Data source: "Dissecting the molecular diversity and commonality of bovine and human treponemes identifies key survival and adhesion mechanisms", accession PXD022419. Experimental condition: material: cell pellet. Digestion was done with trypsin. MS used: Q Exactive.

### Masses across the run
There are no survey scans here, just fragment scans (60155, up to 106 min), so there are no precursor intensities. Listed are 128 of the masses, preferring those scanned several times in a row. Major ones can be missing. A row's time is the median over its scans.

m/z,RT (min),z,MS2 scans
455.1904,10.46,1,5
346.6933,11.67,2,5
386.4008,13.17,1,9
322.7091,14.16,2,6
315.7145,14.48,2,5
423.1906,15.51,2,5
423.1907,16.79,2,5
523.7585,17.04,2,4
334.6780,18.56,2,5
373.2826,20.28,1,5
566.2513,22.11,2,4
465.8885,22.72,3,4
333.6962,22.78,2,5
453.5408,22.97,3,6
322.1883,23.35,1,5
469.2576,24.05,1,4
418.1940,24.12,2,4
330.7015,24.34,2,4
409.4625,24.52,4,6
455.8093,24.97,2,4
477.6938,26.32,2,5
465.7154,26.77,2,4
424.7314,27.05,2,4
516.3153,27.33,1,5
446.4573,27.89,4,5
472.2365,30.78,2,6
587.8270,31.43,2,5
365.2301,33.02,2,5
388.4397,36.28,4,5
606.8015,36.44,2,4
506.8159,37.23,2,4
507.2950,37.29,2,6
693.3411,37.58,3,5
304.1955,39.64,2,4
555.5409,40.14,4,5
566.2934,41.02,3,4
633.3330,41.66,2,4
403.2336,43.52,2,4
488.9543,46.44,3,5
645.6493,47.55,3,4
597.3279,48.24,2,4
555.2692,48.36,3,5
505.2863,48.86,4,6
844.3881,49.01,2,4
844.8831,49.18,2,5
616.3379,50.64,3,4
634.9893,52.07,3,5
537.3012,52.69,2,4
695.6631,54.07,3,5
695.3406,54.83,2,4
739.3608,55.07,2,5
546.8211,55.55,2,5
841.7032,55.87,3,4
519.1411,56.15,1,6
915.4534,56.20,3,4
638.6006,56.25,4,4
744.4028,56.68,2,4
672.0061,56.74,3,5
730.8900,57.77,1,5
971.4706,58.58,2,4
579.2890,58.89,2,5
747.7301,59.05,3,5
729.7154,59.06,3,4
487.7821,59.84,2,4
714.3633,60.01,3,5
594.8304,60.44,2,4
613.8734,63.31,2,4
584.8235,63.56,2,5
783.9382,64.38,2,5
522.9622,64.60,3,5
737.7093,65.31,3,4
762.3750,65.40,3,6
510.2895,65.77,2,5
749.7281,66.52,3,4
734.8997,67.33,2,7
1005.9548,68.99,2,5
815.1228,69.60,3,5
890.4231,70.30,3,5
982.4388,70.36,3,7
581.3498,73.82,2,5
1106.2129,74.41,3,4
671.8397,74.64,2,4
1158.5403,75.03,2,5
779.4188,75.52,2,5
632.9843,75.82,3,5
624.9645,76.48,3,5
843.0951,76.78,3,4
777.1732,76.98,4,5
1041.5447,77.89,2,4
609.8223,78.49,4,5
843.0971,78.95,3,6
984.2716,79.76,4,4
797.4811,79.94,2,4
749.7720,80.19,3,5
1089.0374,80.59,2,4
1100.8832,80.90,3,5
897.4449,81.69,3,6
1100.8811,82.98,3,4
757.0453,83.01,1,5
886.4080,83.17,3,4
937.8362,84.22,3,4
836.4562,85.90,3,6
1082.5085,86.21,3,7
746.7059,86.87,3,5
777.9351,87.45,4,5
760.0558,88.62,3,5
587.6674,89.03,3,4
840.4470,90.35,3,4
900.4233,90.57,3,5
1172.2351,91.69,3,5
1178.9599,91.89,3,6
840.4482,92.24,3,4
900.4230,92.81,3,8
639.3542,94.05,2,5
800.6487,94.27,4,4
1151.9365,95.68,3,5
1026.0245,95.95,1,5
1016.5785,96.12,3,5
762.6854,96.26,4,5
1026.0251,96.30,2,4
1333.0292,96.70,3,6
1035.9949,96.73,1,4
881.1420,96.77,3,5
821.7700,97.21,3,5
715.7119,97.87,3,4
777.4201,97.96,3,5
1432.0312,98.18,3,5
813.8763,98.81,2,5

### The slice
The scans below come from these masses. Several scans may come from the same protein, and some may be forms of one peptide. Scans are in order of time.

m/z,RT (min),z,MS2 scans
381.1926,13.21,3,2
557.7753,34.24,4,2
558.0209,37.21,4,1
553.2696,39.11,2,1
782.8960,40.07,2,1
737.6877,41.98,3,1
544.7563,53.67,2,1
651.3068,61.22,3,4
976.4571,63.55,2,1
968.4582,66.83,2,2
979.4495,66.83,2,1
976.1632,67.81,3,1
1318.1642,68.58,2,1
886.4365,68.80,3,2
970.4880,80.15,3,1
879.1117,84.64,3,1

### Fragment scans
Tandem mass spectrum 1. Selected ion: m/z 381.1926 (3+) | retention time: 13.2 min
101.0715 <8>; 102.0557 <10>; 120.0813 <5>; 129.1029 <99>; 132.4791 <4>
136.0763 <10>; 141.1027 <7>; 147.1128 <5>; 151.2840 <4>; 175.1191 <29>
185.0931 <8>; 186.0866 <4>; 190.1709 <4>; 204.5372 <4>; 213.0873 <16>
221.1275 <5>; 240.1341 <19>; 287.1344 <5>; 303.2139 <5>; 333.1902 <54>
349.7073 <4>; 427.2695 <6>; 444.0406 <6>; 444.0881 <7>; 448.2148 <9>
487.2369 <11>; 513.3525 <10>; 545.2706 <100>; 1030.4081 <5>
Rank 1: APDGQKPDGTR
Reliability: 99%
Explained peaks: 101.0715: imm Q, 141.1027: a2, 175.1191: y1, 185.0931: int(PD-CO), 186.0866: int(GQ), 213.0873: int(PD), 333.1902: y3, 448.2148: y4, 487.2369: y9^2, 545.2706: y5

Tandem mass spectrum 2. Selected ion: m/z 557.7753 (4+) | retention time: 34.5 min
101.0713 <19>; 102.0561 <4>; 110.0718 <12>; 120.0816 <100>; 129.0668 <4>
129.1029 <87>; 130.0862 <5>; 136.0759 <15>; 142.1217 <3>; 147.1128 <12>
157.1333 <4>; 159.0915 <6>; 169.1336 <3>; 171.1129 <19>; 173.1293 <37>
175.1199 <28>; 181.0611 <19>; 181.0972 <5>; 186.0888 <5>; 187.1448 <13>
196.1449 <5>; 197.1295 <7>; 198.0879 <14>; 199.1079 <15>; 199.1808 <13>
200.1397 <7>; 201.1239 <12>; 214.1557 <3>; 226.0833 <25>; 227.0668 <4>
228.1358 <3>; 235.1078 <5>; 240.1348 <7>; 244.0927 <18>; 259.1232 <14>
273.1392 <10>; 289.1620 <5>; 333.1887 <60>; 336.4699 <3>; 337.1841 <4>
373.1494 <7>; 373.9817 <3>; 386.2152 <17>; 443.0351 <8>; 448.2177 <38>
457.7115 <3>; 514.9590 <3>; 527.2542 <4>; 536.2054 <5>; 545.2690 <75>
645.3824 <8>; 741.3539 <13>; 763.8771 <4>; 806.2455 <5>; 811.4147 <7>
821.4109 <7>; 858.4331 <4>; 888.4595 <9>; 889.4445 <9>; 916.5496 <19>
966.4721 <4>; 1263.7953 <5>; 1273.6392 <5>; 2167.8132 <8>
Against scan 1, the neutral mass is about 1086.52 Da heavier. Shared peaks include scan 1's y1, y3, y4 and y5.
Rank 1: QDFPTINDRAPDGQKPDGTR
Reliability: 90%
Explained peaks: 101.0713: a1, 120.0816: imm F, 171.1129: int(PT-CO), 175.1199: y1, 181.0972: int(PT-H2O), 186.0888: int(GQ), 199.1079: int(PT), 200.1397: int(IN-CO), 226.0833: b2-H2O, 227.0668: b2-NH3, 228.1358: int(IN), 244.0927: b2, 273.1392: y5^2, 333.1887: y3, 337.1841: y6^2, 373.1494: b3-H2O, 448.2177: y4, 527.2542: y5-H2O, 545.2690: y5, 763.8771: y14^2, 811.4147: y15-H2O^2, 858.4331: y8

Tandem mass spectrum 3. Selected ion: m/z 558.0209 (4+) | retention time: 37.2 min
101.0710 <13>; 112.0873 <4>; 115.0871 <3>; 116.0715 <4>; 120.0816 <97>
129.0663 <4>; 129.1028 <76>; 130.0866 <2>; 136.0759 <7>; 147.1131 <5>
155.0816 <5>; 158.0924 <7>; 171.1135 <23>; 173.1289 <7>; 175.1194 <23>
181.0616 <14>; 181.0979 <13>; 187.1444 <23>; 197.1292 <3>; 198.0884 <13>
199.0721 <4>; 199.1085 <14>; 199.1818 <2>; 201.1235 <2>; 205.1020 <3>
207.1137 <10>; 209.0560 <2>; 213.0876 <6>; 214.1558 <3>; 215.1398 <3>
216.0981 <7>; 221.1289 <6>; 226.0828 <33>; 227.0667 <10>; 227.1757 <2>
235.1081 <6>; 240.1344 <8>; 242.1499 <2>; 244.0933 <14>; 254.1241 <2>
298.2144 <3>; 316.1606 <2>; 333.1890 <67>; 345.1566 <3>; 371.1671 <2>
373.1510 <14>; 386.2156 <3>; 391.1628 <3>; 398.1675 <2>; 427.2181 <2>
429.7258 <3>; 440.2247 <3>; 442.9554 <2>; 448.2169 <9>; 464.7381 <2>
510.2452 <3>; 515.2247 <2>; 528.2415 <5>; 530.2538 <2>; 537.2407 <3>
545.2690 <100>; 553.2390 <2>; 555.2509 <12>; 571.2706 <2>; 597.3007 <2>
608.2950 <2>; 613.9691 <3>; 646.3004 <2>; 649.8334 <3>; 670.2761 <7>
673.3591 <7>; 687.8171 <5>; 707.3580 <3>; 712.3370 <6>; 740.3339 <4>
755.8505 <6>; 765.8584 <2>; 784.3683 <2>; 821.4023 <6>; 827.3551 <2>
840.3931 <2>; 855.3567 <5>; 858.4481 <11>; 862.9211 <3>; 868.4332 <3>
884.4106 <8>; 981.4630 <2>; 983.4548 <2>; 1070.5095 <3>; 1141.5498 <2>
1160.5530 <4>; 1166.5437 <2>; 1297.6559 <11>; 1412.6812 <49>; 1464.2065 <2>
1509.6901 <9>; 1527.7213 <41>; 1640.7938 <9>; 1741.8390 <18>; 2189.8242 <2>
Against scan 2, this peptide measures about 0.98 Da heavier. Recurring here: that scan's b2, y1, y3, y4, y5 and y8.
Rank 1: QDFPTIN[Deamidated]DRAPDGQKPDGTR
Reliability: 95%
Explained peaks: 101.0710: a1, 112.0873: imm R-NH3, 120.0816: imm F, 158.0924: y1-NH3, 171.1135: int(PT-CO), 175.1194: y1, 181.0979: int(PT-H2O), 187.1444: int(TI-CO), 197.1292: int(TI-H2O), 199.1085: int(PT), 213.0876: int(PD), 215.1398: int(TI), 216.0981: a2, 226.0828: b2-H2O, 227.0667: b2-NH3, 244.0933: b2, 316.1606: y3-NH3, 333.1890: y3, 373.1510: b3-H2O, 391.1628: b3, 398.1675: int(PDGQ), 427.2181: int(PTIN[Deamidated]), 429.7258: y8^2, 440.2247: int(DRAP), 448.2169: y4, 528.2415: y5-NH3, 545.2690: y5, 571.2706: b10-H2O^2, 673.3591: y6, 755.8505: y14-NH3^2, 858.4481: y8, 862.9211: y16-NH3^2, 1070.5095: y10, 1141.5498: y11, 1297.6559: y12, 1412.6812: y13, 1509.6901: y14-H2O, 1527.7213: y14, 1640.7938: y15, 1741.8390: y16

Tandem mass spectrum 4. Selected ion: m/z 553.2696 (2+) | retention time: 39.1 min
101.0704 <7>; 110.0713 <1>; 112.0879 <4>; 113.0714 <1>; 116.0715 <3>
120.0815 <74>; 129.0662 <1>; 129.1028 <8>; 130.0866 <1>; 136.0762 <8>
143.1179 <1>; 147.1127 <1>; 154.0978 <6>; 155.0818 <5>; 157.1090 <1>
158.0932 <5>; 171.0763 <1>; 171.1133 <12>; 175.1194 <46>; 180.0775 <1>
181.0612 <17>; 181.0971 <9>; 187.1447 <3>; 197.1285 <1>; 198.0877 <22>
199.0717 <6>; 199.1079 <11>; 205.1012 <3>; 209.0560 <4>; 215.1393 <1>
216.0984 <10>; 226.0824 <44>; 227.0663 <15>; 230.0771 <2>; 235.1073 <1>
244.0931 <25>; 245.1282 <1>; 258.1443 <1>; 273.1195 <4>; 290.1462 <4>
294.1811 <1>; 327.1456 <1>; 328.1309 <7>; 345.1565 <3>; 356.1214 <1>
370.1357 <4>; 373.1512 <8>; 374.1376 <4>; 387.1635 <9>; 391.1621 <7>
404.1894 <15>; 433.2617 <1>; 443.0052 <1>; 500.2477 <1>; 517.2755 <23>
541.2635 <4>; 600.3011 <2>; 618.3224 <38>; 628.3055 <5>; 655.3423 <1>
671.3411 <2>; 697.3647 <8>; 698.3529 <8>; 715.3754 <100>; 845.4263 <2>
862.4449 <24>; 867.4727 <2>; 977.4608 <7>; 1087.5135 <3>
Relative to scan 3, this peptide measures about 1123.53 Da lighter. Recurring here: scan 3's b2, b3 and y1. Shifted by that mass: scan 3's y14 to 404.1894 (y3 here), y15 to 517.2755 (y4 here), y16 to 618.3224 (y5 here).
Rank 1: QDFPTINDR
Reliability: 99%
Explained peaks: 101.0704: a1, 112.0879: imm R-NH3, 120.0815: imm F, 157.1090: y1-H2O, 158.0932: y1-NH3, 171.1133: int(PT-CO), 175.1194: y1, 181.0971: int(PT-H2O), 187.1447: int(TI-CO), 197.1285: int(TI-H2O), 199.1079: int(PT), 215.1393: int(TI), 216.0984: a2, 226.0824: b2-H2O, 227.0663: b2-NH3, 230.0771: int(ND), 244.0931: b2, 245.1282: int(FP), 273.1195: y2-NH3, 290.1462: y2, 373.1512: b3-H2O, 374.1376: b3-NH3, 387.1635: y3-NH3, 391.1621: b3, 404.1894: y3, 500.2477: y4-NH3, 517.2755: y4, 541.2635: int(PTIND), 618.3224: y5, 697.3647: y6-H2O, 698.3529: y6-NH3, 715.3754: y6, 862.4449: y7

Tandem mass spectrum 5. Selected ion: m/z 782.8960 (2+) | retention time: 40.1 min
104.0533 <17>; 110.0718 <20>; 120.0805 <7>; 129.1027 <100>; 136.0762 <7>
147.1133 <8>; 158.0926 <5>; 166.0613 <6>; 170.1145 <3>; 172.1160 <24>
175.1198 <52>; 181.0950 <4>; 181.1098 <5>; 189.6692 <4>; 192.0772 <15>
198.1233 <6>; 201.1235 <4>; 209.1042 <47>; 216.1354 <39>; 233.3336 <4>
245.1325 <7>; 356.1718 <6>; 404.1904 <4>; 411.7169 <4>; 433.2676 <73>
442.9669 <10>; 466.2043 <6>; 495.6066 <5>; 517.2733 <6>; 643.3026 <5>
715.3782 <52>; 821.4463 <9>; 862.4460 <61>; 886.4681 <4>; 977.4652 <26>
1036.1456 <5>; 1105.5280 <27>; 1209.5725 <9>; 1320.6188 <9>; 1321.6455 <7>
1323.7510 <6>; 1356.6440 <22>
Relative to scan 4, this peptide measures about 459.25 Da heavier. The peaks in common include that scan's y1, y3, y4, y6 and y7.
Rank 1: MISKQDFPTINDR
Reliability: 99%
Explained peaks: 104.0533: imm M, 120.0805: imm F, 158.0926: y1-NH3, 175.1198: y1, 245.1325: b2, 404.1904: y3, 517.2733: y4, 715.3782: y6, 862.4460: y7, 977.4652: y8, 1105.5280: y9

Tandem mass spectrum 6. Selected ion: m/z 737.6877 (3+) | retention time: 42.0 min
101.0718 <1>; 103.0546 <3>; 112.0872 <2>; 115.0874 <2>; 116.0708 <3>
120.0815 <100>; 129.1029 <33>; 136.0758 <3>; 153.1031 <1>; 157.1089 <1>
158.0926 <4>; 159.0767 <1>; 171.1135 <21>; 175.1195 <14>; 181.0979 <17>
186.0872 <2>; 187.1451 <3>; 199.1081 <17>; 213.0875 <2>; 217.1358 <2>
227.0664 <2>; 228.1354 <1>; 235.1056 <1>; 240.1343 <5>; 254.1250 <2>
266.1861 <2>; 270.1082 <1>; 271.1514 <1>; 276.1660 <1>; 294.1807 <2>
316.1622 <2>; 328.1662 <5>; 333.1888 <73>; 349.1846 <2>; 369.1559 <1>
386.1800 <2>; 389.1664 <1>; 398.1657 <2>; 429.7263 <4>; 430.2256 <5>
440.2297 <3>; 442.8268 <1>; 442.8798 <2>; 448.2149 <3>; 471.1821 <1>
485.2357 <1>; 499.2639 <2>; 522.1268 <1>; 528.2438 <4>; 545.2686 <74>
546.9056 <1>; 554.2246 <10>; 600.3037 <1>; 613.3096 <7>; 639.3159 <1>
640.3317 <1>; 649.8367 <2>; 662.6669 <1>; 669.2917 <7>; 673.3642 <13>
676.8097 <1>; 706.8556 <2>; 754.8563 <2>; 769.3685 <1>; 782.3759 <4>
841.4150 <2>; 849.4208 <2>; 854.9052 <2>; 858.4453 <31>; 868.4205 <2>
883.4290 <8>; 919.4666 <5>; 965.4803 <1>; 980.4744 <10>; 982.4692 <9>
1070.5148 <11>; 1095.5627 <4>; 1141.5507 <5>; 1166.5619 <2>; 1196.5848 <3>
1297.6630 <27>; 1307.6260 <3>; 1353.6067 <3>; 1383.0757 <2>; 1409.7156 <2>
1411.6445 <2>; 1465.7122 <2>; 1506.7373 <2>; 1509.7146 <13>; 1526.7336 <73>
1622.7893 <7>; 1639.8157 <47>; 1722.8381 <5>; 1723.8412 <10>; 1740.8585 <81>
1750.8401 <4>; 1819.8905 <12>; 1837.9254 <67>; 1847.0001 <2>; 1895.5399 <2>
Against scan 2, the neutral mass is about 17.03 Da lighter. Shared peaks include that scan's y1, y3, y4, y5 and y8. Moved by the same mass: scan 2's b2 to 227.0664.
Rank 1: [Gln->pyro-Glu]-QDFPTINDRAPDGQKPDGTR
Reliability: 99%
Explained peaks: 101.0718: imm Q, 112.0872: imm R-NH3, 120.0815: imm F, 157.1089: y1-H2O, 158.0926: y1-NH3, 159.0767: int(GT), 171.1135: int(PT-CO), 175.1195: y1, 181.0979: int(PT-H2O), 186.0872: int(GQ), 199.1081: int(PT), 213.0875: int(PD), 227.0664: b2, 228.1354: int(IN), 270.1082: int(PDG), 276.1660: y2, 316.1622: y3-NH3, 333.1888: y3, 386.1800: int(NDR), 398.1657: int(PDGQ), 429.7263: y8^2, 448.2149: y4, 499.2639: int(INDR), 528.2438: y5-NH3, 545.2686: y5, 554.2246: b5-H2O, 613.3096: y17^3, 640.3317: y12-H2O^2, 673.3642: y6, 706.8556: y13^2, 754.8563: y14-H2O^2, 841.4150: y8-NH3, 858.4453: y8, 919.4666: y17^2, 1070.5148: y10, 1141.5507: y11, 1297.6630: y12, 1353.6067: b12, 1509.7146: y14-NH3, 1526.7336: y14, 1622.7893: y15-NH3, 1639.8157: y15, 1722.8381: y16-H2O, 1723.8412: y16-NH3, 1740.8585: y16, 1819.8905: y17-H2O, 1837.9254: y17

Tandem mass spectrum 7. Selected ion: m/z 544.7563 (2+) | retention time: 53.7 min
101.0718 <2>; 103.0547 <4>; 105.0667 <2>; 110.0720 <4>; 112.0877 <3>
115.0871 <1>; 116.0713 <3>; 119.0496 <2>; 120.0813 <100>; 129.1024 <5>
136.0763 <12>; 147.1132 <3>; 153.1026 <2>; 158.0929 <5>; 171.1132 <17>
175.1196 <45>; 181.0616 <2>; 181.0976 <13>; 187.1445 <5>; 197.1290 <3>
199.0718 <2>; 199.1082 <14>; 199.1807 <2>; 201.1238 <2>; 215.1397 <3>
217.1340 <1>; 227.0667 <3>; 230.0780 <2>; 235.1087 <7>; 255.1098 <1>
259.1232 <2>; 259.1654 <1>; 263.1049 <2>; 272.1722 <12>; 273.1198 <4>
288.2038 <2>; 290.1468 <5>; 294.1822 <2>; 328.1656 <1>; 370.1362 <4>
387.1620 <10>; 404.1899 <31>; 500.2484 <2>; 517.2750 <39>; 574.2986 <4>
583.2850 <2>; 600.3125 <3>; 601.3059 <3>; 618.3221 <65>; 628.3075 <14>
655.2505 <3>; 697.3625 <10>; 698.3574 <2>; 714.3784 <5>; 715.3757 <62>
Compared with scan 4, the neutral mass is about 17.03 Da lighter. Shared peaks include that scan's y1, y2, y3, y4, y5 and y6. Shifted by that mass: scan 4's b2 to 227.0667.
Rank 1: [Gln->pyro-Glu]-QDFPTINDR
Reliability: 99%
Explained peaks: 101.0718: imm Q, 112.0877: imm R-NH3, 120.0813: imm F, 158.0929: y1-NH3, 171.1132: int(PT-CO), 175.1196: y1, 181.0976: int(PT-H2O), 187.1445: int(TI-CO), 197.1290: int(TI-H2O), 199.0718: a2, 199.1082: int(PT), 215.1397: int(TI), 227.0667: b2, 230.0780: int(ND), 235.1087: int(DF-CO), 263.1049: int(DF), 273.1198: y2-NH3, 290.1468: y2, 387.1620: y3-NH3, 404.1899: y3, 500.2484: y4-NH3, 517.2750: y4, 600.3125: y5-H2O, 618.3221: y5, 697.3625: y6-H2O, 715.3757: y6

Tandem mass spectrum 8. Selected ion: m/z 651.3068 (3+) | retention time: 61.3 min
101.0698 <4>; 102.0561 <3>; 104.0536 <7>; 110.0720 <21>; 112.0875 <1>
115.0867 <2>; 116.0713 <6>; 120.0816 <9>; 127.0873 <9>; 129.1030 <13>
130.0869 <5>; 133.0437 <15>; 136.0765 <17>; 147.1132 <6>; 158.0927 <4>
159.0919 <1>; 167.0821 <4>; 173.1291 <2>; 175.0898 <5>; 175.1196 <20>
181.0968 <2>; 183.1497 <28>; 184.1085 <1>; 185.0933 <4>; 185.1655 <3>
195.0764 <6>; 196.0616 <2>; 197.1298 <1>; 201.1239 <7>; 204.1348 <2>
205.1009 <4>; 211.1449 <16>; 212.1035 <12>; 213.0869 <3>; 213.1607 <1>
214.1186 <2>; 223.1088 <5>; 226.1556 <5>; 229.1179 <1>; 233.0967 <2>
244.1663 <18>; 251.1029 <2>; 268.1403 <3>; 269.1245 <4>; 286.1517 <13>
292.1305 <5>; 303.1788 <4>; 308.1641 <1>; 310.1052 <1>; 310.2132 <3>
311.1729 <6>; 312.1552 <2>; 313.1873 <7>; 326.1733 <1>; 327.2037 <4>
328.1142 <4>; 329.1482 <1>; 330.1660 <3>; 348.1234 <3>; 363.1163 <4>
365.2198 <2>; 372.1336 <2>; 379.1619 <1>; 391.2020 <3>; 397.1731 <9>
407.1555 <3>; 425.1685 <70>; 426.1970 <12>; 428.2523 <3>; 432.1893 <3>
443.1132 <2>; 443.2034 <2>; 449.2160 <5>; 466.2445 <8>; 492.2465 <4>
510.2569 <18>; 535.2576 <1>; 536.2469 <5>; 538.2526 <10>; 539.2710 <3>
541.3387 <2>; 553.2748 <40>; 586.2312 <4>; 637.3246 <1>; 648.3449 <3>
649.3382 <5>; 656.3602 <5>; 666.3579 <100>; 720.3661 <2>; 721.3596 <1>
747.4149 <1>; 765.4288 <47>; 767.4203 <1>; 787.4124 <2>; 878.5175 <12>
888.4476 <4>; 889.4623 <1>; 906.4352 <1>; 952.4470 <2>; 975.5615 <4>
Rank 1: AMC[Carbamidomethyl]PNVDLVTMDITM[Oxidation]PK
Reliability: 90%
Explained peaks: 104.0536: imm M, 129.1030: y1-H2O, 130.0869: y1-NH3, 133.0437: imm C(cam), 147.1132: y1, 175.0898: a2, 226.1556: y2-H2O, 244.1663: y2, 327.2037: y3-CH4SO, 363.1163: b3, 391.2020: y3, 428.2523: y4-CH4SO, 492.2465: y4, 541.3387: y5-CH4SO, 656.3602: y6-CH4SO, 720.3661: y6, 888.4476: y8-CH4SO, 952.4470: y8

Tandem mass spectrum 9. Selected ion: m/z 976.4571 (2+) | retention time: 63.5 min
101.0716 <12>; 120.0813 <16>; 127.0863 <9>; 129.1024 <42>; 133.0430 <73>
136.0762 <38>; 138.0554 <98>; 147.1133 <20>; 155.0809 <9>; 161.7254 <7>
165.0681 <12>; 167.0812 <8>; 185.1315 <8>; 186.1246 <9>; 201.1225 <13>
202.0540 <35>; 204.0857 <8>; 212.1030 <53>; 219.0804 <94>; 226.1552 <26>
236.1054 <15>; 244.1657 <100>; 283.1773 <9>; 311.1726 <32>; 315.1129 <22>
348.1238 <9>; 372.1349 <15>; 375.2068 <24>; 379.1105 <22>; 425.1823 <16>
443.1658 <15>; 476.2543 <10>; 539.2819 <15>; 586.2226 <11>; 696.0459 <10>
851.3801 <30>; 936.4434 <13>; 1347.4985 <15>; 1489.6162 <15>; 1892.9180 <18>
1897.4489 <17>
Rank 1: AM[Oxidation]C[Carbamidomethyl]PNVDLVTMDITMPK
Reliability: 90%
Explained peaks: 129.1024: y1-H2O, 133.0430: imm C(cam), 147.1133: y1, 155.0809: b2-CH4SO, 219.0804: b2, 226.1552: y2-H2O, 244.1657: y2, 311.1726: int(PNV), 315.1129: b3-CH4SO, 348.1238: int(TMD), 372.1349: int(C[Carbamidomethyl]PN), 375.2068: y3, 379.1105: b3, 476.2543: y4, 539.2819: int(PNVDL)

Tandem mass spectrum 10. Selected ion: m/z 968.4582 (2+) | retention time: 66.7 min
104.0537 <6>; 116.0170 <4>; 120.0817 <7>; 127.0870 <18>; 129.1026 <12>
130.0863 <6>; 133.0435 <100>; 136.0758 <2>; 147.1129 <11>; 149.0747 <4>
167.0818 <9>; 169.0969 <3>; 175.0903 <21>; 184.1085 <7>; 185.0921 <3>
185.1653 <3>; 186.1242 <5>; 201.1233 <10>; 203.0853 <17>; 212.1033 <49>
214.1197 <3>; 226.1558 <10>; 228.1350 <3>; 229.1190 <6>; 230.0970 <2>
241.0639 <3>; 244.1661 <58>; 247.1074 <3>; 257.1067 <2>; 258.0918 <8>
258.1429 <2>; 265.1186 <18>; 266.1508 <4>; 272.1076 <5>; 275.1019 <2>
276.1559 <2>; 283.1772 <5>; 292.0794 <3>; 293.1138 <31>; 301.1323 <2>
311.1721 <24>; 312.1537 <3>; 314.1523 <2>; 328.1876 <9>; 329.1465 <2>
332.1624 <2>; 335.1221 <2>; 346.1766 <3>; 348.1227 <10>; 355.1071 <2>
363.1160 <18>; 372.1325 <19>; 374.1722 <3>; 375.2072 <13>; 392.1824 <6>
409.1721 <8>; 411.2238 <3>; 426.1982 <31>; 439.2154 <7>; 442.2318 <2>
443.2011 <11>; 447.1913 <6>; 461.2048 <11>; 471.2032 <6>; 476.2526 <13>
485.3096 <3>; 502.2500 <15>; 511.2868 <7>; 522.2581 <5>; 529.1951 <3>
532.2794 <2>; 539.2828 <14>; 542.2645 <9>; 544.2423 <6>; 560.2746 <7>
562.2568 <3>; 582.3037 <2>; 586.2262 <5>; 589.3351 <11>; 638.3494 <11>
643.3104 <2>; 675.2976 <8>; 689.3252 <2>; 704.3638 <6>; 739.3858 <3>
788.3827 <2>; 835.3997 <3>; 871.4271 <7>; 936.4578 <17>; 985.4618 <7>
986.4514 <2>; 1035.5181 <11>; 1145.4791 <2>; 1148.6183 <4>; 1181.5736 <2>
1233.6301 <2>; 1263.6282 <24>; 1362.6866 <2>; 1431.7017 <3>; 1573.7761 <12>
Against scan 8, this peptide measures about 16.00 Da lighter. The peaks in common include that scan's b3, y1 and y2. Moved by the same mass: that scan's y3 to 375.2072, y4 to 476.2526, y6 to 704.3638, y8 to 936.4578.
Rank 1: AMC[Carbamidomethyl]PNVDLVTMDITMPK
Reliability: 99%
Explained peaks: 104.0537: imm M, 129.1026: y1-H2O, 130.0863: y1-NH3, 133.0435: imm C(cam), 147.1129: y1, 175.0903: a2, 203.0853: b2, 226.1558: y2-H2O, 244.1661: y2, 311.1721: int(PNV), 314.1523: int(VTM-H2O), 328.1876: int(VDL), 329.1465: int(NVD), 332.1624: int(VTM), 335.1221: a3, 346.1766: int(ITM), 348.1227: int(TMD), 363.1160: b3, 372.1325: int(C[Carbamidomethyl]PN), 375.2072: y3, 426.1982: int(PNVD), 442.2318: int(NVDL), 447.1913: int(VTMD), 461.2048: int(TMDI), 471.2032: int(C[Carbamidomethyl]PNV), 476.2526: y4, 539.2828: int(PNVDL), 589.3351: y5, 638.3494: int(PNVDLV), 704.3638: y6, 835.3997: y7, 936.4578: y8, 1035.5181: y9, 1148.6183: y10, 1263.6282: y11, 1362.6866: y12, 1573.7761: y14

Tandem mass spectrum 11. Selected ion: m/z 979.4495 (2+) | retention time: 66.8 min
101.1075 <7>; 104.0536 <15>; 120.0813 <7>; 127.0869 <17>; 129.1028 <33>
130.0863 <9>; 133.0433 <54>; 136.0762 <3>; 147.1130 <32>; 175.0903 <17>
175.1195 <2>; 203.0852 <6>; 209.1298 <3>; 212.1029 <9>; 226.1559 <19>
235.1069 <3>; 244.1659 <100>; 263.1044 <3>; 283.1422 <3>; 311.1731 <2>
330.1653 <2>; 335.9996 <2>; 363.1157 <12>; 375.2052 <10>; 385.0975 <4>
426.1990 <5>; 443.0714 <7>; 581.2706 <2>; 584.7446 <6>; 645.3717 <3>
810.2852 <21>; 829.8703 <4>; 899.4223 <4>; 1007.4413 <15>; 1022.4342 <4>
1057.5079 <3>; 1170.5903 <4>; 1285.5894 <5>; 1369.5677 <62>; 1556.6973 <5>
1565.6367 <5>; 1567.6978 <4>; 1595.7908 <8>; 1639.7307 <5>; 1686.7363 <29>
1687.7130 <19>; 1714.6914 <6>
Compared with scan 10, the neutral mass is about 21.98 Da heavier. Recurring here: scan 10's b2, b3, y1, y2 and y3. Shifted by that mass: that scan's y9 to 1057.5079, y10 to 1170.5903, y14 to 1595.7908.
Rank 1: AMC[Carbamidomethyl]PNVDLVTMDITMPK + a sodium ion in place of a proton (+21.982 Da) (site open)
Reliability: 90%
Explained peaks: 101.1075: imm K, 104.0536: imm M, 129.1028: y1-H2O, 130.0863: y1-NH3, 133.0433: imm C(cam), 147.1130: y1, 175.0903: a2, 203.0852: b2, 212.1029: int(PN), 226.1559: y2-H2O, 244.1659: y2, 311.1731: int(PNV), 363.1157: b3, 375.2052: y3, 426.1990: int(PNVD), 1057.5079: y9, 1170.5903: y10, 1369.5677: b12, 1595.7908: y14

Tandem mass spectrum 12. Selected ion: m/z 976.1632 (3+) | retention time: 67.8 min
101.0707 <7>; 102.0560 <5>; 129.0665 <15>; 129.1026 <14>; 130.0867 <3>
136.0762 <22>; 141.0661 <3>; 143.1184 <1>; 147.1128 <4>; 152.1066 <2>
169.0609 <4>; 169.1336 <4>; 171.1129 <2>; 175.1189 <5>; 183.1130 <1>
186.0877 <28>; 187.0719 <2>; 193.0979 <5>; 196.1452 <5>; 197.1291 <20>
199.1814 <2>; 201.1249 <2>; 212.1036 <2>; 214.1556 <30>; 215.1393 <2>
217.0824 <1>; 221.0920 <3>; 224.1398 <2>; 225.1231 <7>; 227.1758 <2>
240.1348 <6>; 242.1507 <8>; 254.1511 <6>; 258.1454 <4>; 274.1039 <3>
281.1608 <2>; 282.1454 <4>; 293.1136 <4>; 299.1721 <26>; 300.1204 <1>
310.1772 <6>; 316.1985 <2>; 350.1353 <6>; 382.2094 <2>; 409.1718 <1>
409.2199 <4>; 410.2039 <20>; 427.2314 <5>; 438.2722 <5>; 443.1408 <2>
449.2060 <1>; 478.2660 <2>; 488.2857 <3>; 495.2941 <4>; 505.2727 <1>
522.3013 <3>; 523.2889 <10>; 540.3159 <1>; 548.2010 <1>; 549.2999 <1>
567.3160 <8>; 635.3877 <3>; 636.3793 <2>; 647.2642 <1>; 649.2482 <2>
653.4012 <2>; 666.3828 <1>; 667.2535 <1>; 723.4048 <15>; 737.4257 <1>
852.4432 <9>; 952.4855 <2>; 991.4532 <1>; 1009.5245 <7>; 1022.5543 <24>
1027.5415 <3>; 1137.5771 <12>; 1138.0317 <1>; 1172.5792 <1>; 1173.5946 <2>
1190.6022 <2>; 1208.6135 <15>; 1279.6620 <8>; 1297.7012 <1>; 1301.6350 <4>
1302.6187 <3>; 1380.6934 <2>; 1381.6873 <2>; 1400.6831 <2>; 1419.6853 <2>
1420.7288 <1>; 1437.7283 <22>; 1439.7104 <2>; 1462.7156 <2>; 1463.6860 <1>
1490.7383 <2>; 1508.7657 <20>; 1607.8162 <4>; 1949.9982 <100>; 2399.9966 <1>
Rank 1: QIGQILTSEGYEVAGTAADGLEGVEKYK
Reliability: 99%
Explained peaks: 101.0707: a1, 102.0560: imm E, 129.0665: int(AG), 129.1026: y1-H2O, 130.0867: y1-NH3, 136.0762: imm Y, 143.1184: int(IG-CO), 147.1128: y1, 169.0609: int(EG-H2O), 171.1129: int(IG), 186.0877: int(GQ), 187.0719: int(EG), 193.0979: int(GY-CO), 197.1291: int(LT-H2O), 199.1814: int(IL-CO), 214.1556: a2, 215.1393: int(LT), 217.0824: int(SE), 221.0920: int(GY), 224.1398: b2-H2O, 225.1231: b2-NH3, 227.1758: int(IL), 240.1348: int(EK-H2O), 242.1507: b2, 258.1454: int(EK), 274.1039: int(SEG), 281.1608: b3-H2O, 282.1454: b3-NH3, 293.1136: int(YE), 299.1721: b3, 310.1772: y2, 350.1353: int(EGY), 409.2199: b4-H2O, 410.2039: b4-NH3, 427.2314: b4, 438.2722: y3, 449.2060: int(GYEV), 522.3013: b5-H2O, 523.2889: b5-NH3, 540.3159: b5, 549.2999: y4-H2O, 567.3160: y4, 635.3877: b6-H2O, 636.3793: b6-NH3, 653.4012: b6, 666.3828: y5, 723.4048: y6, 737.4257: b7-NH3, 852.4432: y7, 1009.5245: b10-H2O, 1022.5543: y9, 1027.5415: b10, 1137.5771: y10, 1173.5946: b11-NH3, 1190.6022: b11, 1208.6135: y11, 1279.6620: y12, 1301.6350: b12-H2O, 1302.6187: b12-NH3, 1380.6934: y13, 1381.6873: b27-H2O^2, 1437.7283: y14, 1490.7383: y15-H2O, 1508.7657: y15, 1607.8162: y16

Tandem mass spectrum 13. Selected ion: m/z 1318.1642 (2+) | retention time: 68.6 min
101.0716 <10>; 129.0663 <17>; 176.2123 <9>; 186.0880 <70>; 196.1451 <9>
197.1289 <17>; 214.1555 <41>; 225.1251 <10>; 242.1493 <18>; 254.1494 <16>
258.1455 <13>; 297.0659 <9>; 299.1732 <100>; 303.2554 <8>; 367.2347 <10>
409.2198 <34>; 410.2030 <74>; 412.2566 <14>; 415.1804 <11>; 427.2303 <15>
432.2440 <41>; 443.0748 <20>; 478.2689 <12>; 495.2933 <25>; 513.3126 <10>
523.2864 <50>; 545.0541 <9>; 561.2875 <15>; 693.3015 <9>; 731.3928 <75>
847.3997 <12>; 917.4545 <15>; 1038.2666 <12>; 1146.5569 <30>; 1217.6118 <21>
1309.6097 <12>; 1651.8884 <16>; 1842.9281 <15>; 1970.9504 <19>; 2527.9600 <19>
Against scan 12, this peptide measures about 291.15 Da lighter. Recurring here: scan 12's b2, b3 and b4. Shifted by that mass: that scan's y6 to 432.2440 (y4 here), y7 to 561.2875 (y5 here), y9 to 731.3928 (y7 here), y11 to 917.4545 (y9 here), y14 to 1146.5569 (y12 here).
Rank 1: QIGQILTSEGYEVAGTAADGLEGVEK
Reliability: 90%
Explained peaks: 101.0716: a1, 129.0663: int(AG), 186.0880: int(GQ), 214.1555: a2, 225.1251: b2-NH3, 242.1493: b2, 258.1455: y2-H2O, 299.1732: b3, 409.2198: b4-H2O, 410.2030: b4-NH3, 412.2566: int(IGQI), 415.1804: int(DGLE), 427.2303: b4, 432.2440: y4, 523.2864: b5-NH3, 561.2875: y5, 731.3928: y7, 917.4545: y9, 1146.5569: y12, 1217.6118: y13

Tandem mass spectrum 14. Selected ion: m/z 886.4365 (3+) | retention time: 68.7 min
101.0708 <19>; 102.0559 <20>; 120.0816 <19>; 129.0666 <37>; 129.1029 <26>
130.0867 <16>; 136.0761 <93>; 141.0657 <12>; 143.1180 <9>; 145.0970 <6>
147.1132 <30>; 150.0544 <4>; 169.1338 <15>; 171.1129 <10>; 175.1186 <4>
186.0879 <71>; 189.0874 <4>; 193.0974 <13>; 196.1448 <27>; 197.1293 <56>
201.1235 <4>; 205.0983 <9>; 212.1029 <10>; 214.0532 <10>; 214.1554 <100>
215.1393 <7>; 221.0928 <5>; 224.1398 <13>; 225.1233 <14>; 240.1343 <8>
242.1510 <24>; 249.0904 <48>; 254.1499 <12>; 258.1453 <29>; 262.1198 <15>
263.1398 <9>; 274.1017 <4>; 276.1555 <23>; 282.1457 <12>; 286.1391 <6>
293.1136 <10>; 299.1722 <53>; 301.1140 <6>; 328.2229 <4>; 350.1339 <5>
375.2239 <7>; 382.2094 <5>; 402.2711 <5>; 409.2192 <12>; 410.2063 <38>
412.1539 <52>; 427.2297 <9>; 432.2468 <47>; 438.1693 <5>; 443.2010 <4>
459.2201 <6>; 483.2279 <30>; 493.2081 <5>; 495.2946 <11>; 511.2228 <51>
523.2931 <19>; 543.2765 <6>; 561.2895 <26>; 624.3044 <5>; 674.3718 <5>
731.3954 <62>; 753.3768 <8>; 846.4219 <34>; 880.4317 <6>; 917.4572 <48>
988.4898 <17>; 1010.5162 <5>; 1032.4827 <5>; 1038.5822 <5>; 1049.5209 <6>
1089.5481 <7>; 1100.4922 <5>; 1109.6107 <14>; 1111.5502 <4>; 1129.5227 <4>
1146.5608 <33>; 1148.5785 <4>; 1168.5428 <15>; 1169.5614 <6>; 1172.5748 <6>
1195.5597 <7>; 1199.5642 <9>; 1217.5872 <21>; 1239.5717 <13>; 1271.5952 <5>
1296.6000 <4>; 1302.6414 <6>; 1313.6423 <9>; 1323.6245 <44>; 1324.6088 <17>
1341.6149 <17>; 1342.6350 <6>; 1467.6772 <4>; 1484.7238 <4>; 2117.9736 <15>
Relative to scan 13, the neutral mass is about 21.97 Da heavier. Recurring here: scan 13's b3, b4, y4, y5, y7, y9, y12 and y13.
Rank 1: QIGQILTSEGYEVAGTAADGLEGVEK with a sodium ion in place of a proton (+21.982 Da) (unlocalised)
Reliability: 90%
Explained peaks: 101.0708: a1, 102.0559: imm E, 129.0666: int(AG), 129.1029: y1-H2O, 130.0867: y1-NH3, 136.0761: imm Y, 143.1180: int(IG-CO), 147.1132: y1, 171.1129: int(IG), 186.0879: int(GQ), 189.0874: int(TS), 193.0974: int(GY-CO), 197.1293: int(LT-H2O), 214.1554: a2, 215.1393: int(LT), 221.0928: int(GY), 224.1398: b2-H2O, 225.1233: b2-NH3, 242.1510: b2, 258.1453: y2-H2O, 274.1017: int(SEG), 276.1555: y2, 282.1457: b3-NH3, 286.1391: int(DGL), 299.1722: b3, 328.2229: int(ILT), 350.1339: int(EGY), 375.2239: y3, 409.2192: b4-H2O, 410.2063: b4-NH3, 427.2297: b4, 432.2468: y4, 523.2931: b5-NH3, 543.2765: y5-H2O, 561.2895: y5, 674.3718: y6, 731.3954: y7, 846.4219: y8, 880.4317: p-H2O^3, 917.4572: y9, 988.4898: y10, 1010.5162: b10-NH3, 1089.5481: y11, 1129.5227: y12-NH3, 1146.5608: y12, 1172.5748: b11-H2O, 1199.5642: y24-H2O^2, 1217.5872: y13, 1313.6423: a12, 1323.6245: b12-H2O, 1324.6088: b12-NH3, 1341.6149: b12, 1467.6772: y15, 2117.9736: y21

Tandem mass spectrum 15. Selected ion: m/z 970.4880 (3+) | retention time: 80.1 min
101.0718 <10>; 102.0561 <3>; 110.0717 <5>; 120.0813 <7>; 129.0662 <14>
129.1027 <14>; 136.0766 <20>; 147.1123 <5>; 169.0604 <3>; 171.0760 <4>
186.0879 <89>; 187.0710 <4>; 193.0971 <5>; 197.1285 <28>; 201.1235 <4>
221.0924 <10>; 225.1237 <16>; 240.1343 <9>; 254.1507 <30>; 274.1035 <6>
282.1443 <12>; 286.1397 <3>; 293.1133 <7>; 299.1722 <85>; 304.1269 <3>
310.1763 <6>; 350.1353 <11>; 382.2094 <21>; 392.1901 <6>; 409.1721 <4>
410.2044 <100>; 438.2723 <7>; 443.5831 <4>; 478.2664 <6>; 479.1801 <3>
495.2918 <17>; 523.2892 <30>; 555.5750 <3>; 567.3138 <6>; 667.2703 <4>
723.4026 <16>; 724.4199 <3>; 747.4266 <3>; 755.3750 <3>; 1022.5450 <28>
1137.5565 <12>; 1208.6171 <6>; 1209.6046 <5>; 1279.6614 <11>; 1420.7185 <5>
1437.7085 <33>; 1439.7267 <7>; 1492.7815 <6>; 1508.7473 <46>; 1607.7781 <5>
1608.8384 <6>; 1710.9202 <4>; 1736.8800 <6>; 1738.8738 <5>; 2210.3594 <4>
Compared with scan 12, the neutral mass is about 17.03 Da lighter. The peaks in common include scan 12's y3, y4, y6, y9, y11, y12, y14 and y15. Shifted by that mass: that scan's b2 to 225.1237, b3 to 282.1443, b4 to 410.2044, b5 to 523.2892.
Rank 1: [Gln->pyro-Glu]-QIGQILTSEGYEVAGTAADGLEGVEKYK
Reliability: 99%
Explained peaks: 101.0718: imm Q, 102.0561: imm E, 129.0662: int(AG), 129.1027: y1-H2O, 136.0766: imm Y, 147.1123: y1, 169.0604: int(EG-H2O), 186.0879: int(GQ), 187.0710: int(EG), 193.0971: int(GY-CO), 197.1285: a2, 221.0924: int(GY), 225.1237: b2, 254.1507: a3, 274.1035: int(SEG), 282.1443: b3, 286.1397: int(DGL), 293.1133: int(YE), 299.1722: int(IGQ), 310.1763: y2, 350.1353: int(EGY), 382.2094: a4, 392.1901: b4-H2O, 410.2044: b4, 438.2723: y3, 479.1801: int(EGYE), 495.2918: a5, 523.2892: b5, 567.3138: y4, 723.4026: y6, 1022.5450: y9, 1208.6171: y11, 1279.6614: y12, 1420.7185: y14-NH3, 1437.7085: y14, 1508.7473: y15, 1736.8800: y17

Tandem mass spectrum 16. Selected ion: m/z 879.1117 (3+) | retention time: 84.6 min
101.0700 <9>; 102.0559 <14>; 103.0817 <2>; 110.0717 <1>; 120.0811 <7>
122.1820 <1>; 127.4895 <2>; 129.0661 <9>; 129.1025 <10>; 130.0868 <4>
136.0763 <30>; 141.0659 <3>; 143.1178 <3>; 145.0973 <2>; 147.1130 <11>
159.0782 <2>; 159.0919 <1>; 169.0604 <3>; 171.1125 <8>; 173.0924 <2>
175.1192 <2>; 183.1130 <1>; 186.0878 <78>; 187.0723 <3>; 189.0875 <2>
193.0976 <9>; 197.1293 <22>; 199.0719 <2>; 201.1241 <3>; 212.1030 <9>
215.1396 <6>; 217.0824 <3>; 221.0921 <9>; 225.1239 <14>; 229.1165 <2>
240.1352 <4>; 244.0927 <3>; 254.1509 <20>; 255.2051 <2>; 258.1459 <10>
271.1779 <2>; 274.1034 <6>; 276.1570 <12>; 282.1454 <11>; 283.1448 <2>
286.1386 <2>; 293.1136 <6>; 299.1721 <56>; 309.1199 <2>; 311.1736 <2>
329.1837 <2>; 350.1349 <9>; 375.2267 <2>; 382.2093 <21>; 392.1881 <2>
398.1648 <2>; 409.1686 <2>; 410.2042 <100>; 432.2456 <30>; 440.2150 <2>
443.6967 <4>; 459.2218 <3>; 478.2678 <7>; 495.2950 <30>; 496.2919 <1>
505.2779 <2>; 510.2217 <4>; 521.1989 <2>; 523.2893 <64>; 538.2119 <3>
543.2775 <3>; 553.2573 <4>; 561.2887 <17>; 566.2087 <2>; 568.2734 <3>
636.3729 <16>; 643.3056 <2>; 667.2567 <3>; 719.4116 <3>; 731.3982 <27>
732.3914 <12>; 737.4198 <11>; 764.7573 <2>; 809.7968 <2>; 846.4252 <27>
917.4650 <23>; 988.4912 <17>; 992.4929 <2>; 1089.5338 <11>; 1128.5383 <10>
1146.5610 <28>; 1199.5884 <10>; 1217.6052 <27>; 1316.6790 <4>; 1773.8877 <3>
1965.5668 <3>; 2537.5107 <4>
Same neutral mass as scan 13, at another charge, but 16 min later. Shared peaks include that scan's b3, y4, y5, y7, y9, y12 and y13.
Rank 1: QIGQILTSEGYEVAGTAADGLEGVEK
Reliability: 99%
Explained peaks: 101.0700: a1, 102.0559: imm E, 129.0661: int(AG), 129.1025: y1-H2O, 130.0868: y1-NH3, 136.0763: imm Y, 141.0659: int(GT-H2O), 143.1178: int(IG-CO), 145.0973: int(TA-CO), 147.1130: y1, 159.0782: int(GT), 169.0604: int(EG-H2O), 171.1125: int(IG), 173.0924: int(TA), 186.0878: int(GQ), 187.0723: int(EG), 189.0875: int(TS), 193.0976: int(GY-CO), 197.1293: int(LT-H2O), 199.0719: int(SE-H2O), 215.1396: int(LT), 217.0824: int(SE), 221.0921: int(GY), 225.1239: b2-NH3, 244.0927: int(ADG), 258.1459: y2-H2O, 271.1779: a3, 274.1034: int(SEG), 276.1570: y2, 282.1454: b3-NH3, 286.1386: int(DGL), 293.1136: int(YE), 299.1721: b3, 329.1837: int(VAGT), 350.1349: int(EGY), 375.2267: y3, 410.2042: b4-NH3, 432.2456: y4, 523.2893: b5-NH3, 543.2775: y5-H2O, 561.2887: y5, 636.3729: b6-NH3, 731.3982: y7, 737.4198: b7-NH3, 846.4252: y8, 917.4650: y9, 988.4912: y10, 1089.5338: y11, 1128.5383: y12-H2O, 1146.5610: y12, 1199.5884: y13-H2O, 1217.6052: y13, 1316.6790: y14

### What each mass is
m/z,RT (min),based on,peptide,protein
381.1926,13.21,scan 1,APDGQKPDGTR,cheY
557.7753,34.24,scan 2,QDFPTINDRAPDGQKPDGTR,cheY
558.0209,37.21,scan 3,QDFPTIN[Deamidated]DRAPDGQKPDGTR,cheY
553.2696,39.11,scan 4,QDFPTINDR,cheY
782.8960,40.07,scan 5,MISKQDFPTINDR,cheY
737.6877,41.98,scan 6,[Gln->pyro-Glu]-QDFPTINDRAPDGQKPDGTR,cheY
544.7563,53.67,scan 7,[Gln->pyro-Glu]-QDFPTINDR,cheY
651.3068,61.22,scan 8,AMC[Carbamidomethyl]PNVDLVTMDITM[Oxidation]PK,cheY
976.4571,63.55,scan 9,AM[Oxidation]C[Carbamidomethyl]PNVDLVTMDITMPK,cheY
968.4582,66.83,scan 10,AMC[Carbamidomethyl]PNVDLVTMDITMPK,cheY
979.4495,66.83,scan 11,"AMC[Carbamidomethyl]PNVDLVTMDITMPK and a sodium ion in place of a proton (+21.982 Da), position not fixed by the fragments",cheY
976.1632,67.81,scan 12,QIGQILTSEGYEVAGTAADGLEGVEKYK,cheY
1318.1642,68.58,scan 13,QIGQILTSEGYEVAGTAADGLEGVEK,cheY
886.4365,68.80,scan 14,"QIGQILTSEGYEVAGTAADGLEGVEK and a sodium ion in place of a proton (+21.982 Da), position not fixed by the fragments",cheY
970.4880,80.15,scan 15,[Gln->pyro-Glu]-QIGQILTSEGYEVAGTAADGLEGVEKYK,cheY
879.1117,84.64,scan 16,QIGQILTSEGYEVAGTAADGLEGVEK,cheY

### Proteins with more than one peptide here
- Scans 1, 2, 3, 4, 5, 6, 7, 8, 9, 10, 11, 12, 13, 14, 15 and 16: 7 peptides of Chemotaxis protein CheY (cheY, A0A0B7GSC5, Treponema phagedenis). These scans cover residues 1-24 and 39-83 of its 145 residues.